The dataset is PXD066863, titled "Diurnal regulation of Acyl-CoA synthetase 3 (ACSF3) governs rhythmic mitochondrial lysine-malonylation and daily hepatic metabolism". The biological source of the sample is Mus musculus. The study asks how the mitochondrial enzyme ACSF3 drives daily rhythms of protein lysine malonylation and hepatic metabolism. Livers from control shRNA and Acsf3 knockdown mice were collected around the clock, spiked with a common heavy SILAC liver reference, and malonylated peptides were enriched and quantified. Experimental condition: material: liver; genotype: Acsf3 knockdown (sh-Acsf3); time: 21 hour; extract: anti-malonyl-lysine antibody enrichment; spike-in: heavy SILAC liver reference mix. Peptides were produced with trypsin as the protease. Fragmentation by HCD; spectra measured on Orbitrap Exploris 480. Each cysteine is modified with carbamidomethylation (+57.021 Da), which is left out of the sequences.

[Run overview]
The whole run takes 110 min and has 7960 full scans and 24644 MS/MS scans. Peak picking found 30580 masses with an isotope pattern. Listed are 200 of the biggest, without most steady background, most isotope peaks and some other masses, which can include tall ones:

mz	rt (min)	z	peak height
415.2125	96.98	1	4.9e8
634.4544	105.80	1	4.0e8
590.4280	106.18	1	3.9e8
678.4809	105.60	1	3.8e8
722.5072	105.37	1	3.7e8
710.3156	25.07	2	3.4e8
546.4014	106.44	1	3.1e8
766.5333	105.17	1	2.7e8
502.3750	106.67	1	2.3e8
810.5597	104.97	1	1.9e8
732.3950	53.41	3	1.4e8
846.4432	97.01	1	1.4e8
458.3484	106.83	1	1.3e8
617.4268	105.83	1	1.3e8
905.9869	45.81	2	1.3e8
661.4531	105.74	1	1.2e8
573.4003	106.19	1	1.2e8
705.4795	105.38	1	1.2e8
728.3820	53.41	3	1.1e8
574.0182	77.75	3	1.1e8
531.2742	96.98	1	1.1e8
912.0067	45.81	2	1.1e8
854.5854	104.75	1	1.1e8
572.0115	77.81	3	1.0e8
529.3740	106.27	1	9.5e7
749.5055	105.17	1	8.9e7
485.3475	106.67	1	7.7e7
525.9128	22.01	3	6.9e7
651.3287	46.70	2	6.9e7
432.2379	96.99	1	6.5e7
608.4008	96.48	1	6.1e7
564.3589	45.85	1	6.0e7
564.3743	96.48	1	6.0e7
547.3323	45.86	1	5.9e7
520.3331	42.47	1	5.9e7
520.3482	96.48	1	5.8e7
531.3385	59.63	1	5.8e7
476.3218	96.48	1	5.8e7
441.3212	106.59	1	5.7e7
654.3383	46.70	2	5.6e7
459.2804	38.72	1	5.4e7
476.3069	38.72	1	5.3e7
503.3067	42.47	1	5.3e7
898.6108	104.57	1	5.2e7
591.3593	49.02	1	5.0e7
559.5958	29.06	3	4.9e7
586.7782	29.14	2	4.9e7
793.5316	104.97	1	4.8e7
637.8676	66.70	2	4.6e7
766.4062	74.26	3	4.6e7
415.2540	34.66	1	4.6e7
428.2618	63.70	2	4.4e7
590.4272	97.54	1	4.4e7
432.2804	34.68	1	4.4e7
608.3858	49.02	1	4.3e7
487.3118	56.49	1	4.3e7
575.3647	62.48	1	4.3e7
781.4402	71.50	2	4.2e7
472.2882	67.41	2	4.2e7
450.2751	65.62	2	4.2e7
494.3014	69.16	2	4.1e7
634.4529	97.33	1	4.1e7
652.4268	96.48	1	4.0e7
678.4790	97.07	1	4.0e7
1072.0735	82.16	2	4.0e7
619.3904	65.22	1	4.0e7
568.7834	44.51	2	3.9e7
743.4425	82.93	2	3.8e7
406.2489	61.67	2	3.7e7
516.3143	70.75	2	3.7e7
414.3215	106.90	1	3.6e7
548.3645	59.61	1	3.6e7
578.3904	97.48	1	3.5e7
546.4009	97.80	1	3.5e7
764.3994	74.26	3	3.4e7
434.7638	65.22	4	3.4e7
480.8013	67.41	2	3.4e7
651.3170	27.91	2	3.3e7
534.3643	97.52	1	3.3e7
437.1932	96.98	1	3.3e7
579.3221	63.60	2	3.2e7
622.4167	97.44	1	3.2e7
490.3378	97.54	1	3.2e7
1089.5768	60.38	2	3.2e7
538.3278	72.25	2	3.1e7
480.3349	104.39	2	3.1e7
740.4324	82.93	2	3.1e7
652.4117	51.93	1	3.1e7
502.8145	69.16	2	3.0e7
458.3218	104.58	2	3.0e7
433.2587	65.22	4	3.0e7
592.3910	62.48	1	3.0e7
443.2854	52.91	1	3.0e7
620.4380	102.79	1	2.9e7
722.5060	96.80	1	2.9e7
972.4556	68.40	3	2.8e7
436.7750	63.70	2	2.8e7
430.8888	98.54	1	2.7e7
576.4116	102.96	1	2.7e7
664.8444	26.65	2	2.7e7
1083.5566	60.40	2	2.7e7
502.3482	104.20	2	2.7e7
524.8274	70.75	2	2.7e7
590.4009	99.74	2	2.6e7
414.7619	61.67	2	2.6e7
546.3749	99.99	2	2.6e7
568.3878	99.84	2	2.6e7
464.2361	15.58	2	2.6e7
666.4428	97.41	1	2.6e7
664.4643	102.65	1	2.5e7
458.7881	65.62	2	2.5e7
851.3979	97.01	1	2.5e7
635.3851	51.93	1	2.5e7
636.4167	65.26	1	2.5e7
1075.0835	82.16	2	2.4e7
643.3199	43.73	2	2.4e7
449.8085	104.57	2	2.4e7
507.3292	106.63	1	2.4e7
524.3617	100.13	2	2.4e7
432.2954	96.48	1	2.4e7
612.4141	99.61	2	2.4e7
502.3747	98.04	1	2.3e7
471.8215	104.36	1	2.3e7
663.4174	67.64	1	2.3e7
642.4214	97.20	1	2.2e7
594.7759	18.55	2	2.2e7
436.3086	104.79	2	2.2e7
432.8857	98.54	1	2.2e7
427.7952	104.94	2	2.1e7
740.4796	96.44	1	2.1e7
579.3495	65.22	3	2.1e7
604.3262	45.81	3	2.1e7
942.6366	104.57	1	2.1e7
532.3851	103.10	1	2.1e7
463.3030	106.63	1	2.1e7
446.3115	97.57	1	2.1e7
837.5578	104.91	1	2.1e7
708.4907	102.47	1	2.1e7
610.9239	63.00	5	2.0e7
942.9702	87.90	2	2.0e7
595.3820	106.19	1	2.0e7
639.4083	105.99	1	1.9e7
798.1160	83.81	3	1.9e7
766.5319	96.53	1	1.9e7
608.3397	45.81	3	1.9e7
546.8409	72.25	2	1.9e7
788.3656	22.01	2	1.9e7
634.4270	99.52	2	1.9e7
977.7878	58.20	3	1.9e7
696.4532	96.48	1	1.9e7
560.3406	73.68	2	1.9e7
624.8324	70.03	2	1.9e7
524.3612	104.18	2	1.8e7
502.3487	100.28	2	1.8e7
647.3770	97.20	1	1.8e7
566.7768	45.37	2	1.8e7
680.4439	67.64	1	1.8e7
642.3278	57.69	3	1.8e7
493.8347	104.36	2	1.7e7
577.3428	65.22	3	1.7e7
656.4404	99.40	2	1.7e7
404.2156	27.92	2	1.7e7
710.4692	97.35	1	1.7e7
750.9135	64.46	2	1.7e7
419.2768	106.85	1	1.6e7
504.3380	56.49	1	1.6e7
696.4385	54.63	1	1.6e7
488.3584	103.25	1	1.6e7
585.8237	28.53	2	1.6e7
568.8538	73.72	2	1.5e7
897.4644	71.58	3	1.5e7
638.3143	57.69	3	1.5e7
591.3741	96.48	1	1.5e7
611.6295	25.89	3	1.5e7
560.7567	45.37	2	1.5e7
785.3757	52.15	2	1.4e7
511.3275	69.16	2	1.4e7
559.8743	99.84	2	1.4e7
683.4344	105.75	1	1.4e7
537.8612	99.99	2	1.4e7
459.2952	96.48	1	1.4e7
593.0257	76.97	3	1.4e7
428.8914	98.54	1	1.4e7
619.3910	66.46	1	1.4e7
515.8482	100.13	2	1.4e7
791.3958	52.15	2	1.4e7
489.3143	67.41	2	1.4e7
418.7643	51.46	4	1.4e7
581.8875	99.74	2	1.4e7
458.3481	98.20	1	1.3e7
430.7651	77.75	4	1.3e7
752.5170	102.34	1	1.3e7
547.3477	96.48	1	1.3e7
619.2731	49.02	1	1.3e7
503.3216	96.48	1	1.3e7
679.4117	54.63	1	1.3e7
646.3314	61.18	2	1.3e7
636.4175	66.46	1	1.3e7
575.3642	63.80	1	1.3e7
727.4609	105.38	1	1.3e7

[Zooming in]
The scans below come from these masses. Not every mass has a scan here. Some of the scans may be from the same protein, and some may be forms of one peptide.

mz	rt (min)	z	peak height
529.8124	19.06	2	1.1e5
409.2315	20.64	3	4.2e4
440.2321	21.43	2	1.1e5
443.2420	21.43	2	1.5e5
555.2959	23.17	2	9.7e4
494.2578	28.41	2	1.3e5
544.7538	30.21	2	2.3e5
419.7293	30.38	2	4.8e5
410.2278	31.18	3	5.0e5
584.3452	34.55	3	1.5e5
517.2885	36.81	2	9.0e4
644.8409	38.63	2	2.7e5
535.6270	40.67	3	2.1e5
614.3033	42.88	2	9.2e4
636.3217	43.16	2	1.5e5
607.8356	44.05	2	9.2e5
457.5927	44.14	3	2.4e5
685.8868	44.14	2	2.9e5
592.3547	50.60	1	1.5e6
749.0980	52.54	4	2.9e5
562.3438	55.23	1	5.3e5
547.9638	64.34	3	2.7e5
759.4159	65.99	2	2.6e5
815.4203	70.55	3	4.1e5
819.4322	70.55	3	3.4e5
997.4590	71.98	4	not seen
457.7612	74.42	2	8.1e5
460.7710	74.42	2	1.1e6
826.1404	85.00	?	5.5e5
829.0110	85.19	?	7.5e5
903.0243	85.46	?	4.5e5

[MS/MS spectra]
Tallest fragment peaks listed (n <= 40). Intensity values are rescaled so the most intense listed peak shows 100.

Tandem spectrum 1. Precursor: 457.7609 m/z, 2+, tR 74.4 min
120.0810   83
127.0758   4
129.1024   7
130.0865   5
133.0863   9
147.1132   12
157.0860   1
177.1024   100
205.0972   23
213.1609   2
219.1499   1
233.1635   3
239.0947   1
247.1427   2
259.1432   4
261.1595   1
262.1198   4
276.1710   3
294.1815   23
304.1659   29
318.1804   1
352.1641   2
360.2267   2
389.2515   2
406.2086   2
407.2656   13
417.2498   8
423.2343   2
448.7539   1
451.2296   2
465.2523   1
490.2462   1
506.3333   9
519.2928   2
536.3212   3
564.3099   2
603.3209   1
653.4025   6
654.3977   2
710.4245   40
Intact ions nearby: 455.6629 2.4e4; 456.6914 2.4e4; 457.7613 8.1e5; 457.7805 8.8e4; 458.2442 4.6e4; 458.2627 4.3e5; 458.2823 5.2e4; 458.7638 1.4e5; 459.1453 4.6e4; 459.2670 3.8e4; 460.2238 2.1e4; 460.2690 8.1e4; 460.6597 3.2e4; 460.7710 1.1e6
Identified fragments: 147.1132 is y1 | 294.1815 is y2 | 407.2656 is y3 | 506.3333 is y4 | 653.4025 is y5 | 710.4245 is y6 | 205.0972 is b2 | 262.1198 is b3 | 129.1024 is y1-18 | 130.0865 is y1-17 | 276.1710 is y2-18 | 490.2462 is b5-18 | 177.1024 is a2 | 448.7539 is parent-18(2+) | 213.1609 is int(VL) | 219.1499 is int(FV-28) | 233.1635 is int(LF-28) | 247.1427 is int(FV) | 261.1595 is int(LF) | 304.1659 is int(GFV) | 352.1641 is int(FGF) | 360.2267 is int(FVL) | 417.2498 is int(GFVL) | 120.0810 is immonium F
Suggested sequence: GFGFVLFK (confidence 99%)

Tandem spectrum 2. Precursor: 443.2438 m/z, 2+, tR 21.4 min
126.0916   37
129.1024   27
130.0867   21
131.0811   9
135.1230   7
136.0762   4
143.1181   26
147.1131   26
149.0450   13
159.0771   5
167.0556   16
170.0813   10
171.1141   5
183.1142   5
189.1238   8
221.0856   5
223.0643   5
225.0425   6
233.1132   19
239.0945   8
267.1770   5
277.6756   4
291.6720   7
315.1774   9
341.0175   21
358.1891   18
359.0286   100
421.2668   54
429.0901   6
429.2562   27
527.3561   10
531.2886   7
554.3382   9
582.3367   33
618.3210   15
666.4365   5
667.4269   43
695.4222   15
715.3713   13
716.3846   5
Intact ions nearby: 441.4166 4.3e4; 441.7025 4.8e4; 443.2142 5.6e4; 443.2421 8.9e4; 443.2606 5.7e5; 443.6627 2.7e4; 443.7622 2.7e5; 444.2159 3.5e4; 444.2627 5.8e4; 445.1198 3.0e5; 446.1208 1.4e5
Identified fragments: 267.1770 is y2 | 531.2886 is y4 | 618.3210 is y5 | 715.3713 is y6 | 358.1891 is y6(2+) | 171.1141 is b2 | 135.1230 is y1-18 | 143.1181 is a2 | 136.0762 is immonium Y
Suggested sequence: GLPSTYNK(+6) (confidence 70%)

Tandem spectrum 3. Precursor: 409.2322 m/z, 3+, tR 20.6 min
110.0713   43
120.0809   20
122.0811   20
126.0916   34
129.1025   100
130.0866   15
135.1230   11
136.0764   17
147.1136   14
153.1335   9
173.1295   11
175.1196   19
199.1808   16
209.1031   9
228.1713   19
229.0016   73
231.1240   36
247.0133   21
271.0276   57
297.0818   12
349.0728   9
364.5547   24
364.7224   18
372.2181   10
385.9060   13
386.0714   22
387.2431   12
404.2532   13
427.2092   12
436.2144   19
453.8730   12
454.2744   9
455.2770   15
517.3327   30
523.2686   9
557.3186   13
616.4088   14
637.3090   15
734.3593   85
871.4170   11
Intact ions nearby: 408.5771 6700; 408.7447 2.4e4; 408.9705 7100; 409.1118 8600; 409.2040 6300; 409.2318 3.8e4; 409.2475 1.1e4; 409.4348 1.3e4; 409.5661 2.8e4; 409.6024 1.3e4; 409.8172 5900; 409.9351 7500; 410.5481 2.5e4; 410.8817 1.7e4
Identified fragments: 175.1196 is y1 | 523.2686 is y4 | 637.3090 is y5 | 734.3593 is y6 | 871.4170 is y7 | 436.2144 is y7(2+) | 427.2092 is y7-18(2+) | 199.1808 is a2 | 110.0713 is immonium H | 120.0809 is immonium F
Suggested sequence: IIKHPNFNSR (confidence 99%)

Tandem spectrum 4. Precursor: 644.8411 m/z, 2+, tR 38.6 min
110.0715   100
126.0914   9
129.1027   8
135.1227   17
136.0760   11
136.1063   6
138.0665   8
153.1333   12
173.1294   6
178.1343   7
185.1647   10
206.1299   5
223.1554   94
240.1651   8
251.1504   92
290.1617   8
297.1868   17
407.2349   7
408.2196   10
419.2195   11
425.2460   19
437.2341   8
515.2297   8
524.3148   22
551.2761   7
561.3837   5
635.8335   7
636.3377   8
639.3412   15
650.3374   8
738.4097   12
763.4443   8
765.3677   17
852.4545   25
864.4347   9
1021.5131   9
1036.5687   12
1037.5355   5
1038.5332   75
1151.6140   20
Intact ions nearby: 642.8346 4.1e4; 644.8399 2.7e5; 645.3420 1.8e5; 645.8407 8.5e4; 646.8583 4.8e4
Identified fragments: 153.1333 is y1 | 240.1651 is y2 | 297.1868 is y3 | 425.2460 is y4 | 524.3148 is y5 | 639.3412 is y6 | 738.4097 is y7 | 852.4545 is y8 | 1038.5332 is y9 | 1151.6140 is y10 | 251.1504 is b2 | 437.2341 is b3 | 551.2761 is b4 | 650.3374 is b5 | 765.3677 is b6 | 864.4347 is b7 | 135.1227 is y1-18 | 136.1063 is y1-17 | 407.2349 is y4-18 | 408.2196 is y4-17 | 1021.5131 is y9-17 | 419.2195 is b3-18 | 223.1554 is a2 | 635.8335 is parent-18(2+) | 110.0715 is immonium H | 636.3377 is parent-18(2+) 13C
Suggested sequence: HLWNVDVQGSK(+6) (confidence 99%)

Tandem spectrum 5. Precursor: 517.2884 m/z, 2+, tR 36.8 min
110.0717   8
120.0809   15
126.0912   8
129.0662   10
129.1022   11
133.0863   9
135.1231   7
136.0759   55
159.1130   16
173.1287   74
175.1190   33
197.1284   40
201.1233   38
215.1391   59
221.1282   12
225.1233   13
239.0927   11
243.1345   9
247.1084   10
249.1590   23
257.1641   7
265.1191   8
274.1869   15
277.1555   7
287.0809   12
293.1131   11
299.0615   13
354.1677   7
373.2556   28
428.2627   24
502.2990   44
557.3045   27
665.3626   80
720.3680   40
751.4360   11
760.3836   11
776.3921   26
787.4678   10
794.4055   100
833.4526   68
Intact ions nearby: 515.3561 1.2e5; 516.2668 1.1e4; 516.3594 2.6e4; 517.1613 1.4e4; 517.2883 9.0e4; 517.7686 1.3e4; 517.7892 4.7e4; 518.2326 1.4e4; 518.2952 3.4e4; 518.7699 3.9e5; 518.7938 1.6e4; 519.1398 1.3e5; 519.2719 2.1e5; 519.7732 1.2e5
Identified fragments: 175.1190 is y1 | 274.1869 is y2 | 428.2627 is y4 | 557.3045 is y5 | 720.3680 is y6 | 833.4526 is y7 | 201.1233 is b2 | 760.3836 is b7 | 257.1641 is y2-17 | 173.1287 is a2 | 136.0759 is immonium Y
Suggested sequence: TVLYEGPVR (confidence 99%)

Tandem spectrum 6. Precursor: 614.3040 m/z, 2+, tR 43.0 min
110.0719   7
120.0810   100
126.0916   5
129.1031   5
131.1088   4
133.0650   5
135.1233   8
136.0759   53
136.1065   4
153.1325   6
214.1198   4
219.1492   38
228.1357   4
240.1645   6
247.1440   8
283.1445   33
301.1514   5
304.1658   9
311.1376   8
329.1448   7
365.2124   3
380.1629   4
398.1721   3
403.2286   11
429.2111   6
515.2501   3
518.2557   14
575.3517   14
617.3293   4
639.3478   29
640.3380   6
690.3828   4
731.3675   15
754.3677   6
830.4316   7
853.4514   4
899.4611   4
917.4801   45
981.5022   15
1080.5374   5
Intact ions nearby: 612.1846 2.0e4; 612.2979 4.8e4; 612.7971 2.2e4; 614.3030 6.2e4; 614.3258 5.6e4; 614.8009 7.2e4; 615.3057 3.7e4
Identified fragments: 304.1658 is y2 | 518.2557 is y3 | 617.3293 is y4 | 731.3675 is y5 | 830.4316 is y6 | 917.4801 is y7 | 1080.5374 is y8 | 311.1376 is b2 | 398.1721 is b3 | 899.4611 is y7-18 | 380.1629 is b3-18 | 283.1445 is a2 | 214.1198 is int(VN) | 301.1514 is int(SVN) | 120.0810 is immonium F | 136.0759 is immonium Y
Suggested sequence: FYSVNVK(mal)ER (confidence 55%); FYVSNVK(mal)ER (confidence 20%)
These differ by one swap of neighbours.

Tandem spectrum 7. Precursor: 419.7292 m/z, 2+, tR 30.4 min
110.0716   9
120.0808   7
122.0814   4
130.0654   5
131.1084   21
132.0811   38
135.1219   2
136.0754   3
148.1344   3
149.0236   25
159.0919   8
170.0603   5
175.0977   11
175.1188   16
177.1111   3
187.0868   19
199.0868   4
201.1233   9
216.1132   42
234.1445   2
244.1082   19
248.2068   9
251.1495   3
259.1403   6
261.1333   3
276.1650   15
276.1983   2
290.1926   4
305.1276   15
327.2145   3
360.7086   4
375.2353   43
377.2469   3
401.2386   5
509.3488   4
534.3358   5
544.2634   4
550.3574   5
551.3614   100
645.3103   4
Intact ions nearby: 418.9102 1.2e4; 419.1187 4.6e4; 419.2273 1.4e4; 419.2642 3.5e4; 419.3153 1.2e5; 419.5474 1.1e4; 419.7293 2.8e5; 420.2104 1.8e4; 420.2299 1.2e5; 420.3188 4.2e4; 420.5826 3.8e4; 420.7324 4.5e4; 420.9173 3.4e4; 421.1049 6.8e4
Identified fragments: -
Suggested sequence: not identified

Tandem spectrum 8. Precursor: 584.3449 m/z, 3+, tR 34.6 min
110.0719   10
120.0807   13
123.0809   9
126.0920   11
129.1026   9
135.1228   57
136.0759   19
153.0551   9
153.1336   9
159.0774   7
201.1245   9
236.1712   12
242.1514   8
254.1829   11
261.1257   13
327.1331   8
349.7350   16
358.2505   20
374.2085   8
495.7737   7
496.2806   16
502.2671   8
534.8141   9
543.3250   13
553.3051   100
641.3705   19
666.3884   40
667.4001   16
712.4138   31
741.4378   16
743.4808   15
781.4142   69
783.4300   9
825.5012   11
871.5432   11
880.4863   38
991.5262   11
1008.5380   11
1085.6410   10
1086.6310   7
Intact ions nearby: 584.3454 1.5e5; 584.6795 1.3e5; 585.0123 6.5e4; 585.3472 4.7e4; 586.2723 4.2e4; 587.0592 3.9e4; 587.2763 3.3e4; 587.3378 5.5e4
Identified fragments: 153.1336 is y1 | 254.1829 is y2 | 496.2806 is y5 | 553.3051 is y6 | 666.3884 is y7 | 781.4142 is y8 | 880.4863 is y9 | 1008.5380 is y10 | 236.1712 is b2 | 743.4808 is b6 | 871.5432 is b7 | 1085.6410 is b9 | 543.3250 is b9(2+) | 135.1228 is y1-18 | 991.5262 is y10-17 | 495.7737 is y10-18(2+) | 534.8141 is b9-17(2+) | 242.1514 is int(IQ) | 261.1257 is int(PY) | 374.2085 is int(PYI) | 502.2671 is int(PYIQ) | 136.0759 is immonium Y
Suggested sequence: K(+6)TK(+6)PYIQVDIGGGQTK(+6) (confidence 99%)

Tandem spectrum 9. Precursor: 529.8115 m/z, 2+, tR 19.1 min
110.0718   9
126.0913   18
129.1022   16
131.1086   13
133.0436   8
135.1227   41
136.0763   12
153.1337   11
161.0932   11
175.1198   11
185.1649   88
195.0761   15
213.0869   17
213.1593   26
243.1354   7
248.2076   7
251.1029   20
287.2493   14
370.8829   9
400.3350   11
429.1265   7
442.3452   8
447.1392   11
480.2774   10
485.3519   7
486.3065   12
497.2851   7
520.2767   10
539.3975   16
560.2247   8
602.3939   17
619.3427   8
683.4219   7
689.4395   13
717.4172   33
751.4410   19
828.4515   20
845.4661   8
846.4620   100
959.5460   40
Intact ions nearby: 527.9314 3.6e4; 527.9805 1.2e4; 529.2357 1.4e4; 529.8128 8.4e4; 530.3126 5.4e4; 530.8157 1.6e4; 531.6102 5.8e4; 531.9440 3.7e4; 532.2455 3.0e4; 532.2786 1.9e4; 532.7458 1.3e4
Identified fragments: 153.1337 is y1 | 287.2493 is y2 | 400.3350 is y3 | 602.3939 is y5 | 717.4172 is y6 | 846.4620 is y7 | 959.5460 is y8 | 480.2774 is y8(2+) | 213.1593 is b2 | 135.1227 is y1-18 | 828.4515 is y7-18 | 185.1649 is a2 | 243.1354 is int(LE) | 248.2076 is int(LK(+6)) | 447.1392 is int(EDSD)
Suggested sequence: VLEDSDLK(+6)K(+6) (confidence 99%)

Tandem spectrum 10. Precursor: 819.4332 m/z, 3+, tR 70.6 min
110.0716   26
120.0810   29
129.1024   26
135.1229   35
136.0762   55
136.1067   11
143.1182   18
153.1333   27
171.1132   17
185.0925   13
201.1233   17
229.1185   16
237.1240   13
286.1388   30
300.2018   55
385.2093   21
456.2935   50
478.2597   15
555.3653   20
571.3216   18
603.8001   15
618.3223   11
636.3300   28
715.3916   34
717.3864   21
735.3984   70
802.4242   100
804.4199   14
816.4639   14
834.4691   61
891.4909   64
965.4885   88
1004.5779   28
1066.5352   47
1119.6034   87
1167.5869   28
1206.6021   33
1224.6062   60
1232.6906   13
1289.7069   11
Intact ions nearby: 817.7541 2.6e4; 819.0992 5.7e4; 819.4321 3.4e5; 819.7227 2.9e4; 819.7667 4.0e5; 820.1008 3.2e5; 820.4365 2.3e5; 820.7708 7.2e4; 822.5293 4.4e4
Identified fragments: 153.1333 is y1 | 300.2018 is y2 | 456.2935 is y4 | 555.3653 is y5 | 715.3916 is y6 | 802.4242 is y7 | 965.4885 is y8 | 1066.5352 is y9 | 1167.5869 is y10 | 1224.6062 is y11 | 478.2597 is b4 | 636.3300 is b6 | 735.3984 is b7 | 834.4691 is b8 | 891.4909 is b9 | 1004.5779 is b10 | 1119.6034 is b11 | 1232.6906 is b12 | 1289.7069 is b13 | 135.1229 is y1-18 | 136.1067 is y1-17 | 1206.6021 is y11-18 | 603.8001 is y11-18(2+) | 618.3223 is b6-18 | 717.3864 is b7-18 | 816.4639 is b8-18 | 143.1182 is int(GI-28) | 171.1132 is int(GI) | 201.1233 is int(TV) | 229.1185 is int(ID) | 286.1388 is int(GID) | 385.2093 is int(VGID) | 120.0810 is immonium F | 136.0762 is immonium Y
Suggested sequence: K(+6)EDVGTVVGIDLGTTYSCVGVFK(+6) (confidence 99%)

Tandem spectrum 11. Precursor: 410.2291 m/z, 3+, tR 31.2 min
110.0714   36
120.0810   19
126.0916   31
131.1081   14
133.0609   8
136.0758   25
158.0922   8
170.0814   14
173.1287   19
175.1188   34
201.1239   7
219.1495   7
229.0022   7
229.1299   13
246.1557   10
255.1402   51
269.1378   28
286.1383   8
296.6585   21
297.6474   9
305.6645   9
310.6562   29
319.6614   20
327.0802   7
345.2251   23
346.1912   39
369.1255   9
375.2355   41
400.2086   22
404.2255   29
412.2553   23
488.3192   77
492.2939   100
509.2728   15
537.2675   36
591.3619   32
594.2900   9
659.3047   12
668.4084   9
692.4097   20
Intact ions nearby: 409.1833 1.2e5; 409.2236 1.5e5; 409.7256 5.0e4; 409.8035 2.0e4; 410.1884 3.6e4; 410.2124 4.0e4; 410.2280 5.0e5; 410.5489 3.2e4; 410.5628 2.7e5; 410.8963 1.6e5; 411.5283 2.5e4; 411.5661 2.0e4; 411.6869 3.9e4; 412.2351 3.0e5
Identified fragments: 175.1188 is y1 | 246.1557 is y2 | 345.2251 is y3 | 492.2939 is y4 | 591.3619 is y5 | 692.4097 is y6 | 400.2086 is b3 | 537.2675 is b4 | 269.1378 is b4(2+) | 319.6614 is b5(2+) | 158.0922 is y1-17 | 229.1299 is y2-17 | 310.6562 is b5-18(2+) | 509.2728 is a4 | 404.2255 is parent-18(3+) | 173.1287 is int(TV-28) | 201.1239 is int(TV) | 110.0714 is immonium H | 120.0810 is immonium F
Suggested sequence: RWGHTVFVAR (confidence 99%)

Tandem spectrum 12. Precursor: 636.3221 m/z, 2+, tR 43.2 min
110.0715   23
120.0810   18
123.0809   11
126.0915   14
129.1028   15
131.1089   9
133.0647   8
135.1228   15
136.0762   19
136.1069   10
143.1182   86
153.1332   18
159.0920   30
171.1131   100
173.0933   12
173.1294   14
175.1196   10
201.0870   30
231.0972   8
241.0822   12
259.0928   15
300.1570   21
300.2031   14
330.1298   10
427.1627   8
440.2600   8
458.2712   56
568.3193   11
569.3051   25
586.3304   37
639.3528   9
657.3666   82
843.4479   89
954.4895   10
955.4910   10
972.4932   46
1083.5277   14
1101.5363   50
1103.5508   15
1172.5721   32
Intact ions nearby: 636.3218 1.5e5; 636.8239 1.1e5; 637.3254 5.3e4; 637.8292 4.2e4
Identified fragments: 153.1332 is y1 | 300.2031 is y2 | 458.2712 is y4 | 586.3304 is y5 | 657.3666 is y6 | 843.4479 is y7 | 972.4932 is y8 | 1101.5363 is y9 | 1172.5721 is y10 | 171.1131 is b2 | 300.1570 is b3 | 135.1228 is y1-18 | 136.1069 is y1-17 | 440.2600 is y4-18 | 568.3193 is y5-18 | 569.3051 is y5-17 | 639.3528 is y6-18 | 954.4895 is y8-18 | 1083.5277 is y9-18 | 143.1182 is a2 | 173.0933 is int(AE-28) | 201.0870 is int(AE) | 231.0972 is int(EE-28) | 241.0822 is int(EE-18) | 259.0928 is int(EE) | 330.1298 is int(AEE) | 120.0810 is immonium F | 159.0920 is immonium W | 955.4910 is y8-18 13C
Suggested sequence: VAEEWAQGTFK(+6) (confidence 99%)

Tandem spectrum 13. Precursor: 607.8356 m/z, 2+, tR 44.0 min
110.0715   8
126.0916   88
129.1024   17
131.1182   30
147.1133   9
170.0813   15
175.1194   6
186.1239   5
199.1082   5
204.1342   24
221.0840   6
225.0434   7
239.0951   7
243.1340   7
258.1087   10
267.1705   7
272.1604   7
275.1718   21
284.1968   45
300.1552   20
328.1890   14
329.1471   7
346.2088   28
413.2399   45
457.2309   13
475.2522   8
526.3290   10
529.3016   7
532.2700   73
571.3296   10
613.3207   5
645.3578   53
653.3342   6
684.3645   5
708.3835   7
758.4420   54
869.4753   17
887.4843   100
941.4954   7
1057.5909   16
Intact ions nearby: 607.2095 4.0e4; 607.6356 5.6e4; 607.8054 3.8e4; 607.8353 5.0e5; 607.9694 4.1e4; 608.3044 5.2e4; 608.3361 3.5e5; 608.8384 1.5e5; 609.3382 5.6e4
Identified fragments: 147.1133 is y1 | 204.1342 is y2 | 275.1718 is y3 | 346.2088 is y4 | 475.2522 is y5 | 532.2700 is y6 | 645.3578 is y7 | 758.4420 is y8 | 887.4843 is y9 | 328.1890 is b2 | 457.2309 is b3 | 129.1024 is y1-18 | 186.1239 is y2-18 | 243.1340 is int(EL) | 258.1087 is int(GEA) | 284.1968 is int(LIG) | 300.1552 is int(IGE) | 329.1471 is int(GEAA) | 413.2399 is int(ELIG)
Suggested sequence: LK(mal)ELIGEAAGK (confidence 99%)

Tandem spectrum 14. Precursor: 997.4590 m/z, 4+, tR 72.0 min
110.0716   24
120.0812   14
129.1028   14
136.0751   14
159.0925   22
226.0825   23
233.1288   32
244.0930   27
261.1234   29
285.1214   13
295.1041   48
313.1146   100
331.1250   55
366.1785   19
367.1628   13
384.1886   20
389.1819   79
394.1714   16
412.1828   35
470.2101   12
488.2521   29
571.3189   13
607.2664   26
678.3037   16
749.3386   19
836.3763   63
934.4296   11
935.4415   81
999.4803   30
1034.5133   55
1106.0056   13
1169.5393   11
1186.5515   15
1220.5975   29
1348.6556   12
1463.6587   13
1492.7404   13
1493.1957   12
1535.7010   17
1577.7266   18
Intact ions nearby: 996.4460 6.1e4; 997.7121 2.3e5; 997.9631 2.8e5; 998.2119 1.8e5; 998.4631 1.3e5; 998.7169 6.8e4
Identified fragments: 470.2101 is y3 | 607.2664 is y4 | 678.3037 is y5 | 749.3386 is y6 | 836.3763 is y7 | 935.4415 is y8 | 1034.5133 is y9 | 1220.5975 is y10 | 1348.6556 is y11 | 1463.6587 is y12 | 1577.7266 is y13 | 1535.7010 is y27(2+) | 1186.5515 is y31(3+) | 244.0930 is b2 | 331.1250 is b3 | 129.1028 is y1-18 | 226.0825 is b2-18 | 313.1146 is b3-18 | 412.1828 is b4-18 | 233.1288 is int(PY-28) | 261.1234 is int(PY) | 389.1819 is int(PYQ) | 488.2521 is int(VPYQ) | 110.0716 is immonium H | 120.0812 is immonium F | 136.0751 is immonium Y | 159.0925 is immonium W
Suggested sequence: ENSVPYQVSLNSGYHFCGGSLINDQWVVSAAHCYK (confidence 90%)

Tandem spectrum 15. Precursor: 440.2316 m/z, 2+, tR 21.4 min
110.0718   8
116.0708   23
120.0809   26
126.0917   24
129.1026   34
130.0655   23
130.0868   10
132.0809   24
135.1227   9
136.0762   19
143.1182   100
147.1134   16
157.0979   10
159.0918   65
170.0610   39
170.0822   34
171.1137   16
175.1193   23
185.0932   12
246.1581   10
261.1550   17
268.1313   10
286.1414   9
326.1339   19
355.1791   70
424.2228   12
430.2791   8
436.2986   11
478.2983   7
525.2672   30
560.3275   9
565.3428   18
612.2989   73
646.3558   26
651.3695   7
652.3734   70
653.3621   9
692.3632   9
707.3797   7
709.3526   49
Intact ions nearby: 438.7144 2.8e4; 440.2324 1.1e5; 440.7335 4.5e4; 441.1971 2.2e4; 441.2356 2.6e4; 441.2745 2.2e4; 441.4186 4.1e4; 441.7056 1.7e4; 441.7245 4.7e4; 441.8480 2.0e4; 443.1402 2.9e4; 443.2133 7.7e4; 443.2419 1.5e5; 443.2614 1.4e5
Identified fragments: 147.1134 is y1 | 261.1550 is y2 | 424.2228 is y3 | 525.2672 is y4 | 612.2989 is y5 | 709.3526 is y6 | 355.1791 is y6(2+) | 171.1137 is b2 | 129.1026 is y1-18 | 130.0868 is y1-17 | 143.1182 is a2 | 157.0979 is int(PS-28) | 185.0932 is int(PS) | 268.1313 is int(PST-18) | 286.1414 is int(PST) | 136.0762 is immonium Y
Suggested sequence: GLPSTYNK (confidence 99%)

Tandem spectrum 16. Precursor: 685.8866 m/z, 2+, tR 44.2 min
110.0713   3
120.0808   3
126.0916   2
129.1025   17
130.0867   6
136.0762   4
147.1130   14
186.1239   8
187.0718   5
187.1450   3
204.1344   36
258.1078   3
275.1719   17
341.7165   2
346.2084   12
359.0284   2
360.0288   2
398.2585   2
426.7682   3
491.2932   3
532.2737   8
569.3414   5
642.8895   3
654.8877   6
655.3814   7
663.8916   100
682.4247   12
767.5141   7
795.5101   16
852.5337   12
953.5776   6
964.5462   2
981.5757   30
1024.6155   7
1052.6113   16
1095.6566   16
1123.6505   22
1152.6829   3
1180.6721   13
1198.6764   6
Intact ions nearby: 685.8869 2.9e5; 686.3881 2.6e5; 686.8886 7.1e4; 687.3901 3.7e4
Compared with scan 13, the neutral mass is about 156.10 Da heavier. The peaks in common include scan 13's y1, y2, y3, y4 and y6.
Identified fragments: 147.1130 is y1 | 204.1344 is y2 | 275.1719 is y3 | 346.2084 is y4 | 532.2737 is y6 | 129.1025 is y1-18 | 130.0867 is y1-17 | 186.1239 is y2-18 | 258.1078 is int(GEA)
Suggested sequence: RLK(mal)ELIGEAAGK (confidence 90%)

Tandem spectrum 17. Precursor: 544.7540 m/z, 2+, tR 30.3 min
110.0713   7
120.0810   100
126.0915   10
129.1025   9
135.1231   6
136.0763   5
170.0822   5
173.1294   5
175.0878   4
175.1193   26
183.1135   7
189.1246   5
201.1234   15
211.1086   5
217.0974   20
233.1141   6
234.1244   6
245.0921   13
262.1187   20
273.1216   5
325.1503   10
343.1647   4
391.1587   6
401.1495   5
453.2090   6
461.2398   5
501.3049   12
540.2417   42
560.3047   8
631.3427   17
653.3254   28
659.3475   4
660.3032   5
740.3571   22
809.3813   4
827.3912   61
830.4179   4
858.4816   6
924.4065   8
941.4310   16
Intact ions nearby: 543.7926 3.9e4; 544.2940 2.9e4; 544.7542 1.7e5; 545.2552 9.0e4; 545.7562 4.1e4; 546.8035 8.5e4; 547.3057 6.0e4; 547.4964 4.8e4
Identified fragments: 175.1193 is y1 | 453.2090 is y3 | 540.2417 is y4 | 653.3254 is y5 | 740.3571 is y6 | 827.3912 is y7 | 941.4310 is y8 | 262.1187 is b2 | 273.1216 is y2-17 | 809.3813 is y7-18 | 924.4065 is y8-17 | 245.0921 is b2-17 | 234.1244 is a2 | 173.1294 is int(SI-28) | 183.1135 is int(SI-18) | 201.1234 is int(SI) | 120.0810 is immonium F | 136.0763 is immonium Y
Suggested sequence: FNSSISYDR (confidence 99%)

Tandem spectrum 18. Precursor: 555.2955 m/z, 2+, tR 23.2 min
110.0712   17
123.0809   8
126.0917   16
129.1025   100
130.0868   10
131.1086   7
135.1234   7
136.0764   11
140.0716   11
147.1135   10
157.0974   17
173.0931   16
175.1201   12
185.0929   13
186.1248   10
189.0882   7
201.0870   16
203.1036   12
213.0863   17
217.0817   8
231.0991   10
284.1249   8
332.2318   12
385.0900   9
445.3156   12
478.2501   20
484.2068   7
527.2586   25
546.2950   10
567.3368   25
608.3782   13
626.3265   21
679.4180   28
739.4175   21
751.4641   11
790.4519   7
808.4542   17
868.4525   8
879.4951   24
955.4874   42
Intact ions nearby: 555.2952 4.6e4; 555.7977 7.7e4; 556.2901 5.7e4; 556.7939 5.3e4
Identified fragments: 147.1135 is y1 | 332.2318 is y3 | 445.3156 is y4 | 608.3782 is y5 | 679.4180 is y6 | 808.4542 is y7 | 879.4951 is y8 | 231.0991 is b2 | 129.1025 is y1-18 | 130.0868 is y1-17 | 790.4519 is y7-18 | 213.0863 is b2-18 | 284.1249 is b3-18 | 484.2068 is b5-18 | 203.1036 is a2 | 546.2950 is parent-18(2+) | 136.0764 is immonium Y
Suggested sequence: ETAEAYLGKK (confidence 99%)

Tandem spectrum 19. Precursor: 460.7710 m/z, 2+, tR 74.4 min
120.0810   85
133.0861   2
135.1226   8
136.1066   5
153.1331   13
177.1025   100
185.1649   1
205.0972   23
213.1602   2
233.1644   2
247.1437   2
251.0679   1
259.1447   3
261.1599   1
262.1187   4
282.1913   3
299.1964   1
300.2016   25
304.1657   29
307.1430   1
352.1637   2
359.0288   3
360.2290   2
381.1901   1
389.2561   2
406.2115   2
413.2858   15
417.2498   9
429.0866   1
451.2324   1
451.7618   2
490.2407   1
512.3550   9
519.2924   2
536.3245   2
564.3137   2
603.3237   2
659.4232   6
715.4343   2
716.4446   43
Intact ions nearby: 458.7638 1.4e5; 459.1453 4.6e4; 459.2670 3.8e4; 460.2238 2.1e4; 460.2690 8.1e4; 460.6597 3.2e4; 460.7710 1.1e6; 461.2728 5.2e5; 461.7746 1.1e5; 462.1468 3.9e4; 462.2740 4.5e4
Relative to scan 1, the neutral mass is about 6.02 Da heavier. The peaks in common include scan 1's b2 and b3. Moved by the same mass: that scan's y1 to 153.1331, y2 to 300.2016, y3 to 413.2858, y4 to 512.3550, y5 to 659.4232.
Identified fragments: 153.1331 is y1 | 300.2016 is y2 | 413.2858 is y3 | 512.3550 is y4 | 659.4232 is y5 | 716.4446 is y6 | 205.0972 is b2 | 262.1187 is b3 | 135.1226 is y1-18 | 136.1066 is y1-17 | 282.1913 is y2-18 | 490.2407 is b5-18 | 603.3237 is b6-18 | 177.1025 is a2 | 451.7618 is parent-18(2+) | 185.1649 is int(VL-28) | 213.1602 is int(VL) | 233.1644 is int(LF-28) | 247.1437 is int(FV) | 261.1599 is int(LF) | 304.1657 is int(GFV) | 352.1637 is int(FGF) | 360.2290 is int(FVL) | 417.2498 is int(GFVL) | 451.2324 is int(FGFV) | 120.0810 is immonium F
Suggested sequence: GFGFVLFK(+6) (confidence 99%)

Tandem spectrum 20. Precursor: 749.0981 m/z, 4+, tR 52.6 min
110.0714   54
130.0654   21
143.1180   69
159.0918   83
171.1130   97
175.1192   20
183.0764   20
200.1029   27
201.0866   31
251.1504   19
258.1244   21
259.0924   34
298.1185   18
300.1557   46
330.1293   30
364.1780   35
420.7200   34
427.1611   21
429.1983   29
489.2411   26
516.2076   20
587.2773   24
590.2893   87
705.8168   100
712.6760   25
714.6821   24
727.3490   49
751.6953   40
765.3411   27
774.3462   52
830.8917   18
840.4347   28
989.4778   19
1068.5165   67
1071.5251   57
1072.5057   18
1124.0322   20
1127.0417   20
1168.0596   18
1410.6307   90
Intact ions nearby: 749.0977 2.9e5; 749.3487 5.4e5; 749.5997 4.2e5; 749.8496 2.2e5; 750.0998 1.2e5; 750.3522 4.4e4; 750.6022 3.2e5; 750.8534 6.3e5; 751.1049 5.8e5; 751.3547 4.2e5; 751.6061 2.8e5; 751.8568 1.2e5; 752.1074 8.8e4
Identified fragments: 175.1192 is y1 | 489.2411 is y4 | 590.2893 is y5 | 727.3490 is y6 | 364.1780 is y6(2+) | 840.4347 is y7 | 420.7200 is y7(2+) | 1410.6307 is y12 | 705.8168 is y12(2+) | 774.3462 is y13(2+) | 830.8917 is y14(2+) | 171.1130 is b2 | 300.1557 is b3 | 429.1983 is b4 | 765.3411 is y13-18(2+) | 143.1180 is a2 | 183.0764 is int(AE-18) | 200.1029 is int(AQ) | 201.0866 is int(AE) | 251.1504 is int(LH) | 258.1244 is int(WA) | 259.0924 is int(EE) | 330.1293 is int(AEE) | 516.2076 is int(AEEW) | 110.0714 is immonium H | 159.0918 is immonium W
Suggested sequence: VAEEWAQGTFK(mal)LHPNDEDIHTANER (confidence 90%)

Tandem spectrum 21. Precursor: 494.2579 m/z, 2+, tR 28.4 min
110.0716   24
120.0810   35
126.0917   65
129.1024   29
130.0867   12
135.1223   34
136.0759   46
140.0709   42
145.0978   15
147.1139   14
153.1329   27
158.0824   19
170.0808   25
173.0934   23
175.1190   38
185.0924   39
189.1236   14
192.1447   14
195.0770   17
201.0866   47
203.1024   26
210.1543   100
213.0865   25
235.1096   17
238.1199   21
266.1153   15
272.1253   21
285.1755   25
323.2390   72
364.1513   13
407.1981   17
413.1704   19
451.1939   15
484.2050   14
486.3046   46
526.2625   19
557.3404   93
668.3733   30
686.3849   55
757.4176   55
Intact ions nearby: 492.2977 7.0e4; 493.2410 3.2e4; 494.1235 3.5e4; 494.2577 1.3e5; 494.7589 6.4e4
Against scan 18, this peptide measures about 122.08 Da lighter. Shifted by that mass: that scan's y3 to 210.1543 (y2 here), y4 to 323.2390 (y3 here), y5 to 486.3046 (y4 here), y6 to 557.3404 (y5 here), y7 to 686.3849 (y6 here).
Identified fragments: 153.1329 is y1 | 210.1543 is y2 | 323.2390 is y3 | 486.3046 is y4 | 557.3404 is y5 | 686.3849 is y6 | 757.4176 is y7 | 135.1223 is y1-18 | 192.1447 is y2-18 | 668.3733 is y6-18 | 213.0865 is b2-18 | 413.1704 is b4-18 | 484.2050 is b5-18 | 203.1024 is a2 | 145.0978 is int(TA-28) | 173.0934 is int(TA) | 201.0866 is int(AE) | 235.1096 is int(AY) | 272.1253 is int(AEA) | 364.1513 is int(EAY) | 136.0759 is immonium Y
Suggested sequence: ETAEAYLGK(+6) (confidence 99%)

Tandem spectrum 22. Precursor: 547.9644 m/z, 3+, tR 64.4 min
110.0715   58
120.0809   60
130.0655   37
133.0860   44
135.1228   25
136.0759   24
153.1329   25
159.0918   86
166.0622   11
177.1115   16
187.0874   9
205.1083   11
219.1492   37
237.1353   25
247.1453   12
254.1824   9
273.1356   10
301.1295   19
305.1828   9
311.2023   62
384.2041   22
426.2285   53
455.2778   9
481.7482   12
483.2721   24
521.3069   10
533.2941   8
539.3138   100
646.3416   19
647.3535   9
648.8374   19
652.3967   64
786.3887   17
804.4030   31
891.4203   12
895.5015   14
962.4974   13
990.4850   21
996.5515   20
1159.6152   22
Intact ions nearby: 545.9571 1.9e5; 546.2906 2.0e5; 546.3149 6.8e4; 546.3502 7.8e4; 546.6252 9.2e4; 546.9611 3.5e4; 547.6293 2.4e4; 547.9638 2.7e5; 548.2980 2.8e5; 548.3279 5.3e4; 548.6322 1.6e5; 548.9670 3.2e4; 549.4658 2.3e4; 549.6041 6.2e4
Identified fragments: 153.1329 is y1 | 254.1824 is y2 | 311.2023 is y3 | 426.2285 is y4 | 539.3138 is y5 | 652.3967 is y6 | 895.5015 is y8 | 996.5515 is y9 | 1159.6152 is y10 | 648.8374 is y11(2+) | 247.1453 is b2 | 483.2721 is b4 | 646.3416 is b5 | 804.4030 is b7 | 990.4850 is b8 | 135.1228 is y1-18 | 205.1083 is y4-17(2+) | 521.3069 is y5-18 | 786.3887 is b7-18 | 219.1492 is a2 | 455.2778 is a4 | 237.1353 is int(VH) | 273.1356 is int(HY-28) | 301.1295 is int(HY) | 384.2041 is int(FVH) | 110.0715 is immonium H | 120.0809 is immonium F | 136.0759 is immonium Y | 159.0918 is immonium W
Suggested sequence: VFVHYTGWLLDGTK(+6) (confidence 99%)

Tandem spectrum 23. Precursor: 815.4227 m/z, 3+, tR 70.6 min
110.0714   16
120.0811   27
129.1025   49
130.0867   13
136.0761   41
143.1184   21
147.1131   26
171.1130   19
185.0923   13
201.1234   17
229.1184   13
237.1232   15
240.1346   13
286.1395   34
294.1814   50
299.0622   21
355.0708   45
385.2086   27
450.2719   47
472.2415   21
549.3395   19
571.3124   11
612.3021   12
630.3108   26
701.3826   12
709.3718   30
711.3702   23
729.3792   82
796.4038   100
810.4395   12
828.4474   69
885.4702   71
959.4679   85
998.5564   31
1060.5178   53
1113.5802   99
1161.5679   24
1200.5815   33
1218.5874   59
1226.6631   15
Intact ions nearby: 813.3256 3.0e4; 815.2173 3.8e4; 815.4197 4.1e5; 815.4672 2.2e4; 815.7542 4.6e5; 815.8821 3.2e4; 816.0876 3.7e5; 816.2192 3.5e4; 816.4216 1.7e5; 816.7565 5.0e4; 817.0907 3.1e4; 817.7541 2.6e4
Identified fragments: 147.1131 is y1 | 294.1814 is y2 | 450.2719 is y4 | 549.3395 is y5 | 709.3718 is y6 | 796.4038 is y7 | 959.4679 is y8 | 1060.5178 is y9 | 1161.5679 is y10 | 1218.5874 is y11 | 472.2415 is b4 | 630.3108 is b6 | 729.3792 is b7 | 828.4474 is b8 | 885.4702 is b9 | 998.5564 is b10 | 1113.5802 is b11 | 1226.6631 is b12 | 129.1025 is y1-18 | 130.0867 is y1-17 | 1200.5815 is y11-18 | 240.1346 is b2-18 | 612.3021 is b6-18 | 711.3702 is b7-18 | 810.4395 is b8-18 | 701.3826 is a7 | 143.1184 is int(GI-28) | 171.1130 is int(GI) | 201.1234 is int(TV) | 229.1184 is int(ID) | 286.1395 is int(GID) | 385.2086 is int(VGID) | 120.0811 is immonium F | 136.0761 is immonium Y
Suggested sequence: KEDVGTVVGIDLGTTYSCVGVFK (confidence 90%)

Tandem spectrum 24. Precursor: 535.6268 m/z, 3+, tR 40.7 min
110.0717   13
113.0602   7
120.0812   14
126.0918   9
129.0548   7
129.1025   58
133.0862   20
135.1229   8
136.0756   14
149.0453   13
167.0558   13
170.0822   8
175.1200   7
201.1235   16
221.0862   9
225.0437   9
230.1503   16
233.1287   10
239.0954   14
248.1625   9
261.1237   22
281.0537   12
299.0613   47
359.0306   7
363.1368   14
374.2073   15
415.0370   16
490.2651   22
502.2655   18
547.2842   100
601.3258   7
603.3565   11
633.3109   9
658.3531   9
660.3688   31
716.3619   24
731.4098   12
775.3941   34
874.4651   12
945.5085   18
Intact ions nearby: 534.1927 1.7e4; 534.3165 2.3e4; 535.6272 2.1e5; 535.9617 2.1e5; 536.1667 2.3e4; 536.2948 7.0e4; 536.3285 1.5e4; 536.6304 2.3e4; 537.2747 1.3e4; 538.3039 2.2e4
Identified fragments: 248.1625 is y2 | 547.2842 is y6 | 660.3688 is y7 | 775.3941 is y8 | 874.4651 is y9 | 230.1503 is b2 | 490.2651 is b4 | 603.3565 is b5 | 731.4098 is b6 | 945.5085 is b8 | 129.1025 is y1-18 | 374.2073 is int(PYI) | 502.2655 is int(PYIQ) | 716.3619 is int(PYIQVD) | 136.0756 is immonium Y
Suggested sequence: TKPYIQVDIGGGQTK (confidence 99%)

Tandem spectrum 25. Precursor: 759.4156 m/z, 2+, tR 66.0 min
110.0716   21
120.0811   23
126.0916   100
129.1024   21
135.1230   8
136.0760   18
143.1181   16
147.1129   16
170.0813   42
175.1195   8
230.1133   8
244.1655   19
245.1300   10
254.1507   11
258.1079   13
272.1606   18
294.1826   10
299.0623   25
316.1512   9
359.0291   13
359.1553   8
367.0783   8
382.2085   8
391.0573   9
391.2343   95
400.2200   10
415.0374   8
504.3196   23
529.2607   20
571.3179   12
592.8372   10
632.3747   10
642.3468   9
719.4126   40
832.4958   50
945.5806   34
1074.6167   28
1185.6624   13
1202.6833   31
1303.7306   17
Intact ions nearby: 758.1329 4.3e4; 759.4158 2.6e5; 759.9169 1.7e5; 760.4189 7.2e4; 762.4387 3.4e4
Identified fragments: 147.1129 is y1 | 294.1826 is y2 | 391.2343 is y3 | 504.3196 is y4 | 632.3747 is y5 | 719.4126 is y6 | 832.4958 is y7 | 945.5806 is y8 | 1074.6167 is y9 | 1202.6833 is y10 | 1303.7306 is y11 | 316.1512 is b2 | 129.1024 is y1-18 | 1185.6624 is y10-17 | 592.8372 is y10-18(2+) | 230.1133 is int(TQ) | 245.1300 is int(PF) | 258.1079 is int(QE) | 359.1553 is int(TQE) | 120.0811 is immonium F
Suggested sequence: K(mal)TQEILSQLPFK (confidence 99%)

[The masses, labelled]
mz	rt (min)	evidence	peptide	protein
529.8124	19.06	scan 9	VLEDSDLK(+6)K(+6)	Hspa5
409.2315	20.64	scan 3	IIKHPNFNSR	Try4 (or a close relative)
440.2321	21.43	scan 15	GLPSTYNK	Asl
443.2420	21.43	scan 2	GLPSTYNK(+6) (uncertain)	Asl, if the peptide is right
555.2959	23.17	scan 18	ETAEAYLGKK	Hspa5
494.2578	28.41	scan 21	ETAEAYLGK(+6)	Hspa5
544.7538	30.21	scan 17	FNSSISYDR	Asl
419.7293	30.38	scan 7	unknown	-
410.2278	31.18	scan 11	RWGHTVFVAR	Aspdh
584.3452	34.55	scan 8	K(+6)TK(+6)PYIQVDIGGGQTK(+6)	Hspa5
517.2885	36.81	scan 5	TVLYEGPVR	Aspdh
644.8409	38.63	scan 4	HLWNVDVQGSK(+6)	Asl
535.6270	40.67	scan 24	TKPYIQVDIGGGQTK	Hspa5
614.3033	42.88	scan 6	FYSVNVK(mal)ER (uncertain)	-
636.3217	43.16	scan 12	VAEEWAQGTFK(+6)	Asl
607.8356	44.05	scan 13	LK(mal)ELIGEAAGK	Asl
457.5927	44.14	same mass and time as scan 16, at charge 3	RLK(mal)ELIGEAAGK	Asl
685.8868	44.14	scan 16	RLK(mal)ELIGEAAGK	Asl
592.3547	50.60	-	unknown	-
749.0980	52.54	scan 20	VAEEWAQGTFK(mal)LHPNDEDIHTANER	Asl
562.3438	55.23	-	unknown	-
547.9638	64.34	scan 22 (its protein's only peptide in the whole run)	VFVHYTGWLLDGTK(+6)	Fkbp4 (rests on one peptide)
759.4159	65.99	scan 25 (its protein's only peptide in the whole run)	K(mal)TQEILSQLPFK	Glrx (rests on one peptide)
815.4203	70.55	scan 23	KEDVGTVVGIDLGTTYSCVGVFK	Hspa5
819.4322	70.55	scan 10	K(+6)EDVGTVVGIDLGTTYSCVGVFK(+6)	Hspa5
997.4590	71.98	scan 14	ENSVPYQVSLNSGYHFCGGSLINDQWVVSAAHCYK	Try4
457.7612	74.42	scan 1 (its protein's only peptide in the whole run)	GFGFVLFK	Hnrnpdl (or a close relative) (rests on one peptide)
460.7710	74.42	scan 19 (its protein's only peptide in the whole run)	GFGFVLFK(+6)	Hnrnpdl (or a close relative) (rests on one peptide)
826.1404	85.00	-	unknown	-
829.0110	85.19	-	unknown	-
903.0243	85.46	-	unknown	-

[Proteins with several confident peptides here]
- Scans 3 and 14: 2 peptides of Trypsin-4 (Try4, Q9R0T7). These scans cover residues 32-66 and 93-102 of its 246 residues. 1 of the peptides could also come from a close relative.
- Scans 4, 12, 13, 15, 16, 17 and 20: 7 peptides of Argininosuccinate lyase (Asl, Q91YI0). These scans cover residues 24-43, 70-106 and 316-323 of its 464 residues. Scan 2 may belong here too.
- Scans 5 and 11: 2 peptides of Aspartate dehydrogenase domain-containing protein (Aspdh, Q9DCQ2). These scans cover residues 120-129 and 177-185 of its 287 residues.
- Scans 8, 9, 10, 18, 21, 23 and 24: 6 peptides of Endoplasmic reticulum chaperone BiP (Hspa5, P20029). These scans cover residues 25-47, 124-139, 156-165 and 346-354 of its 655 residues.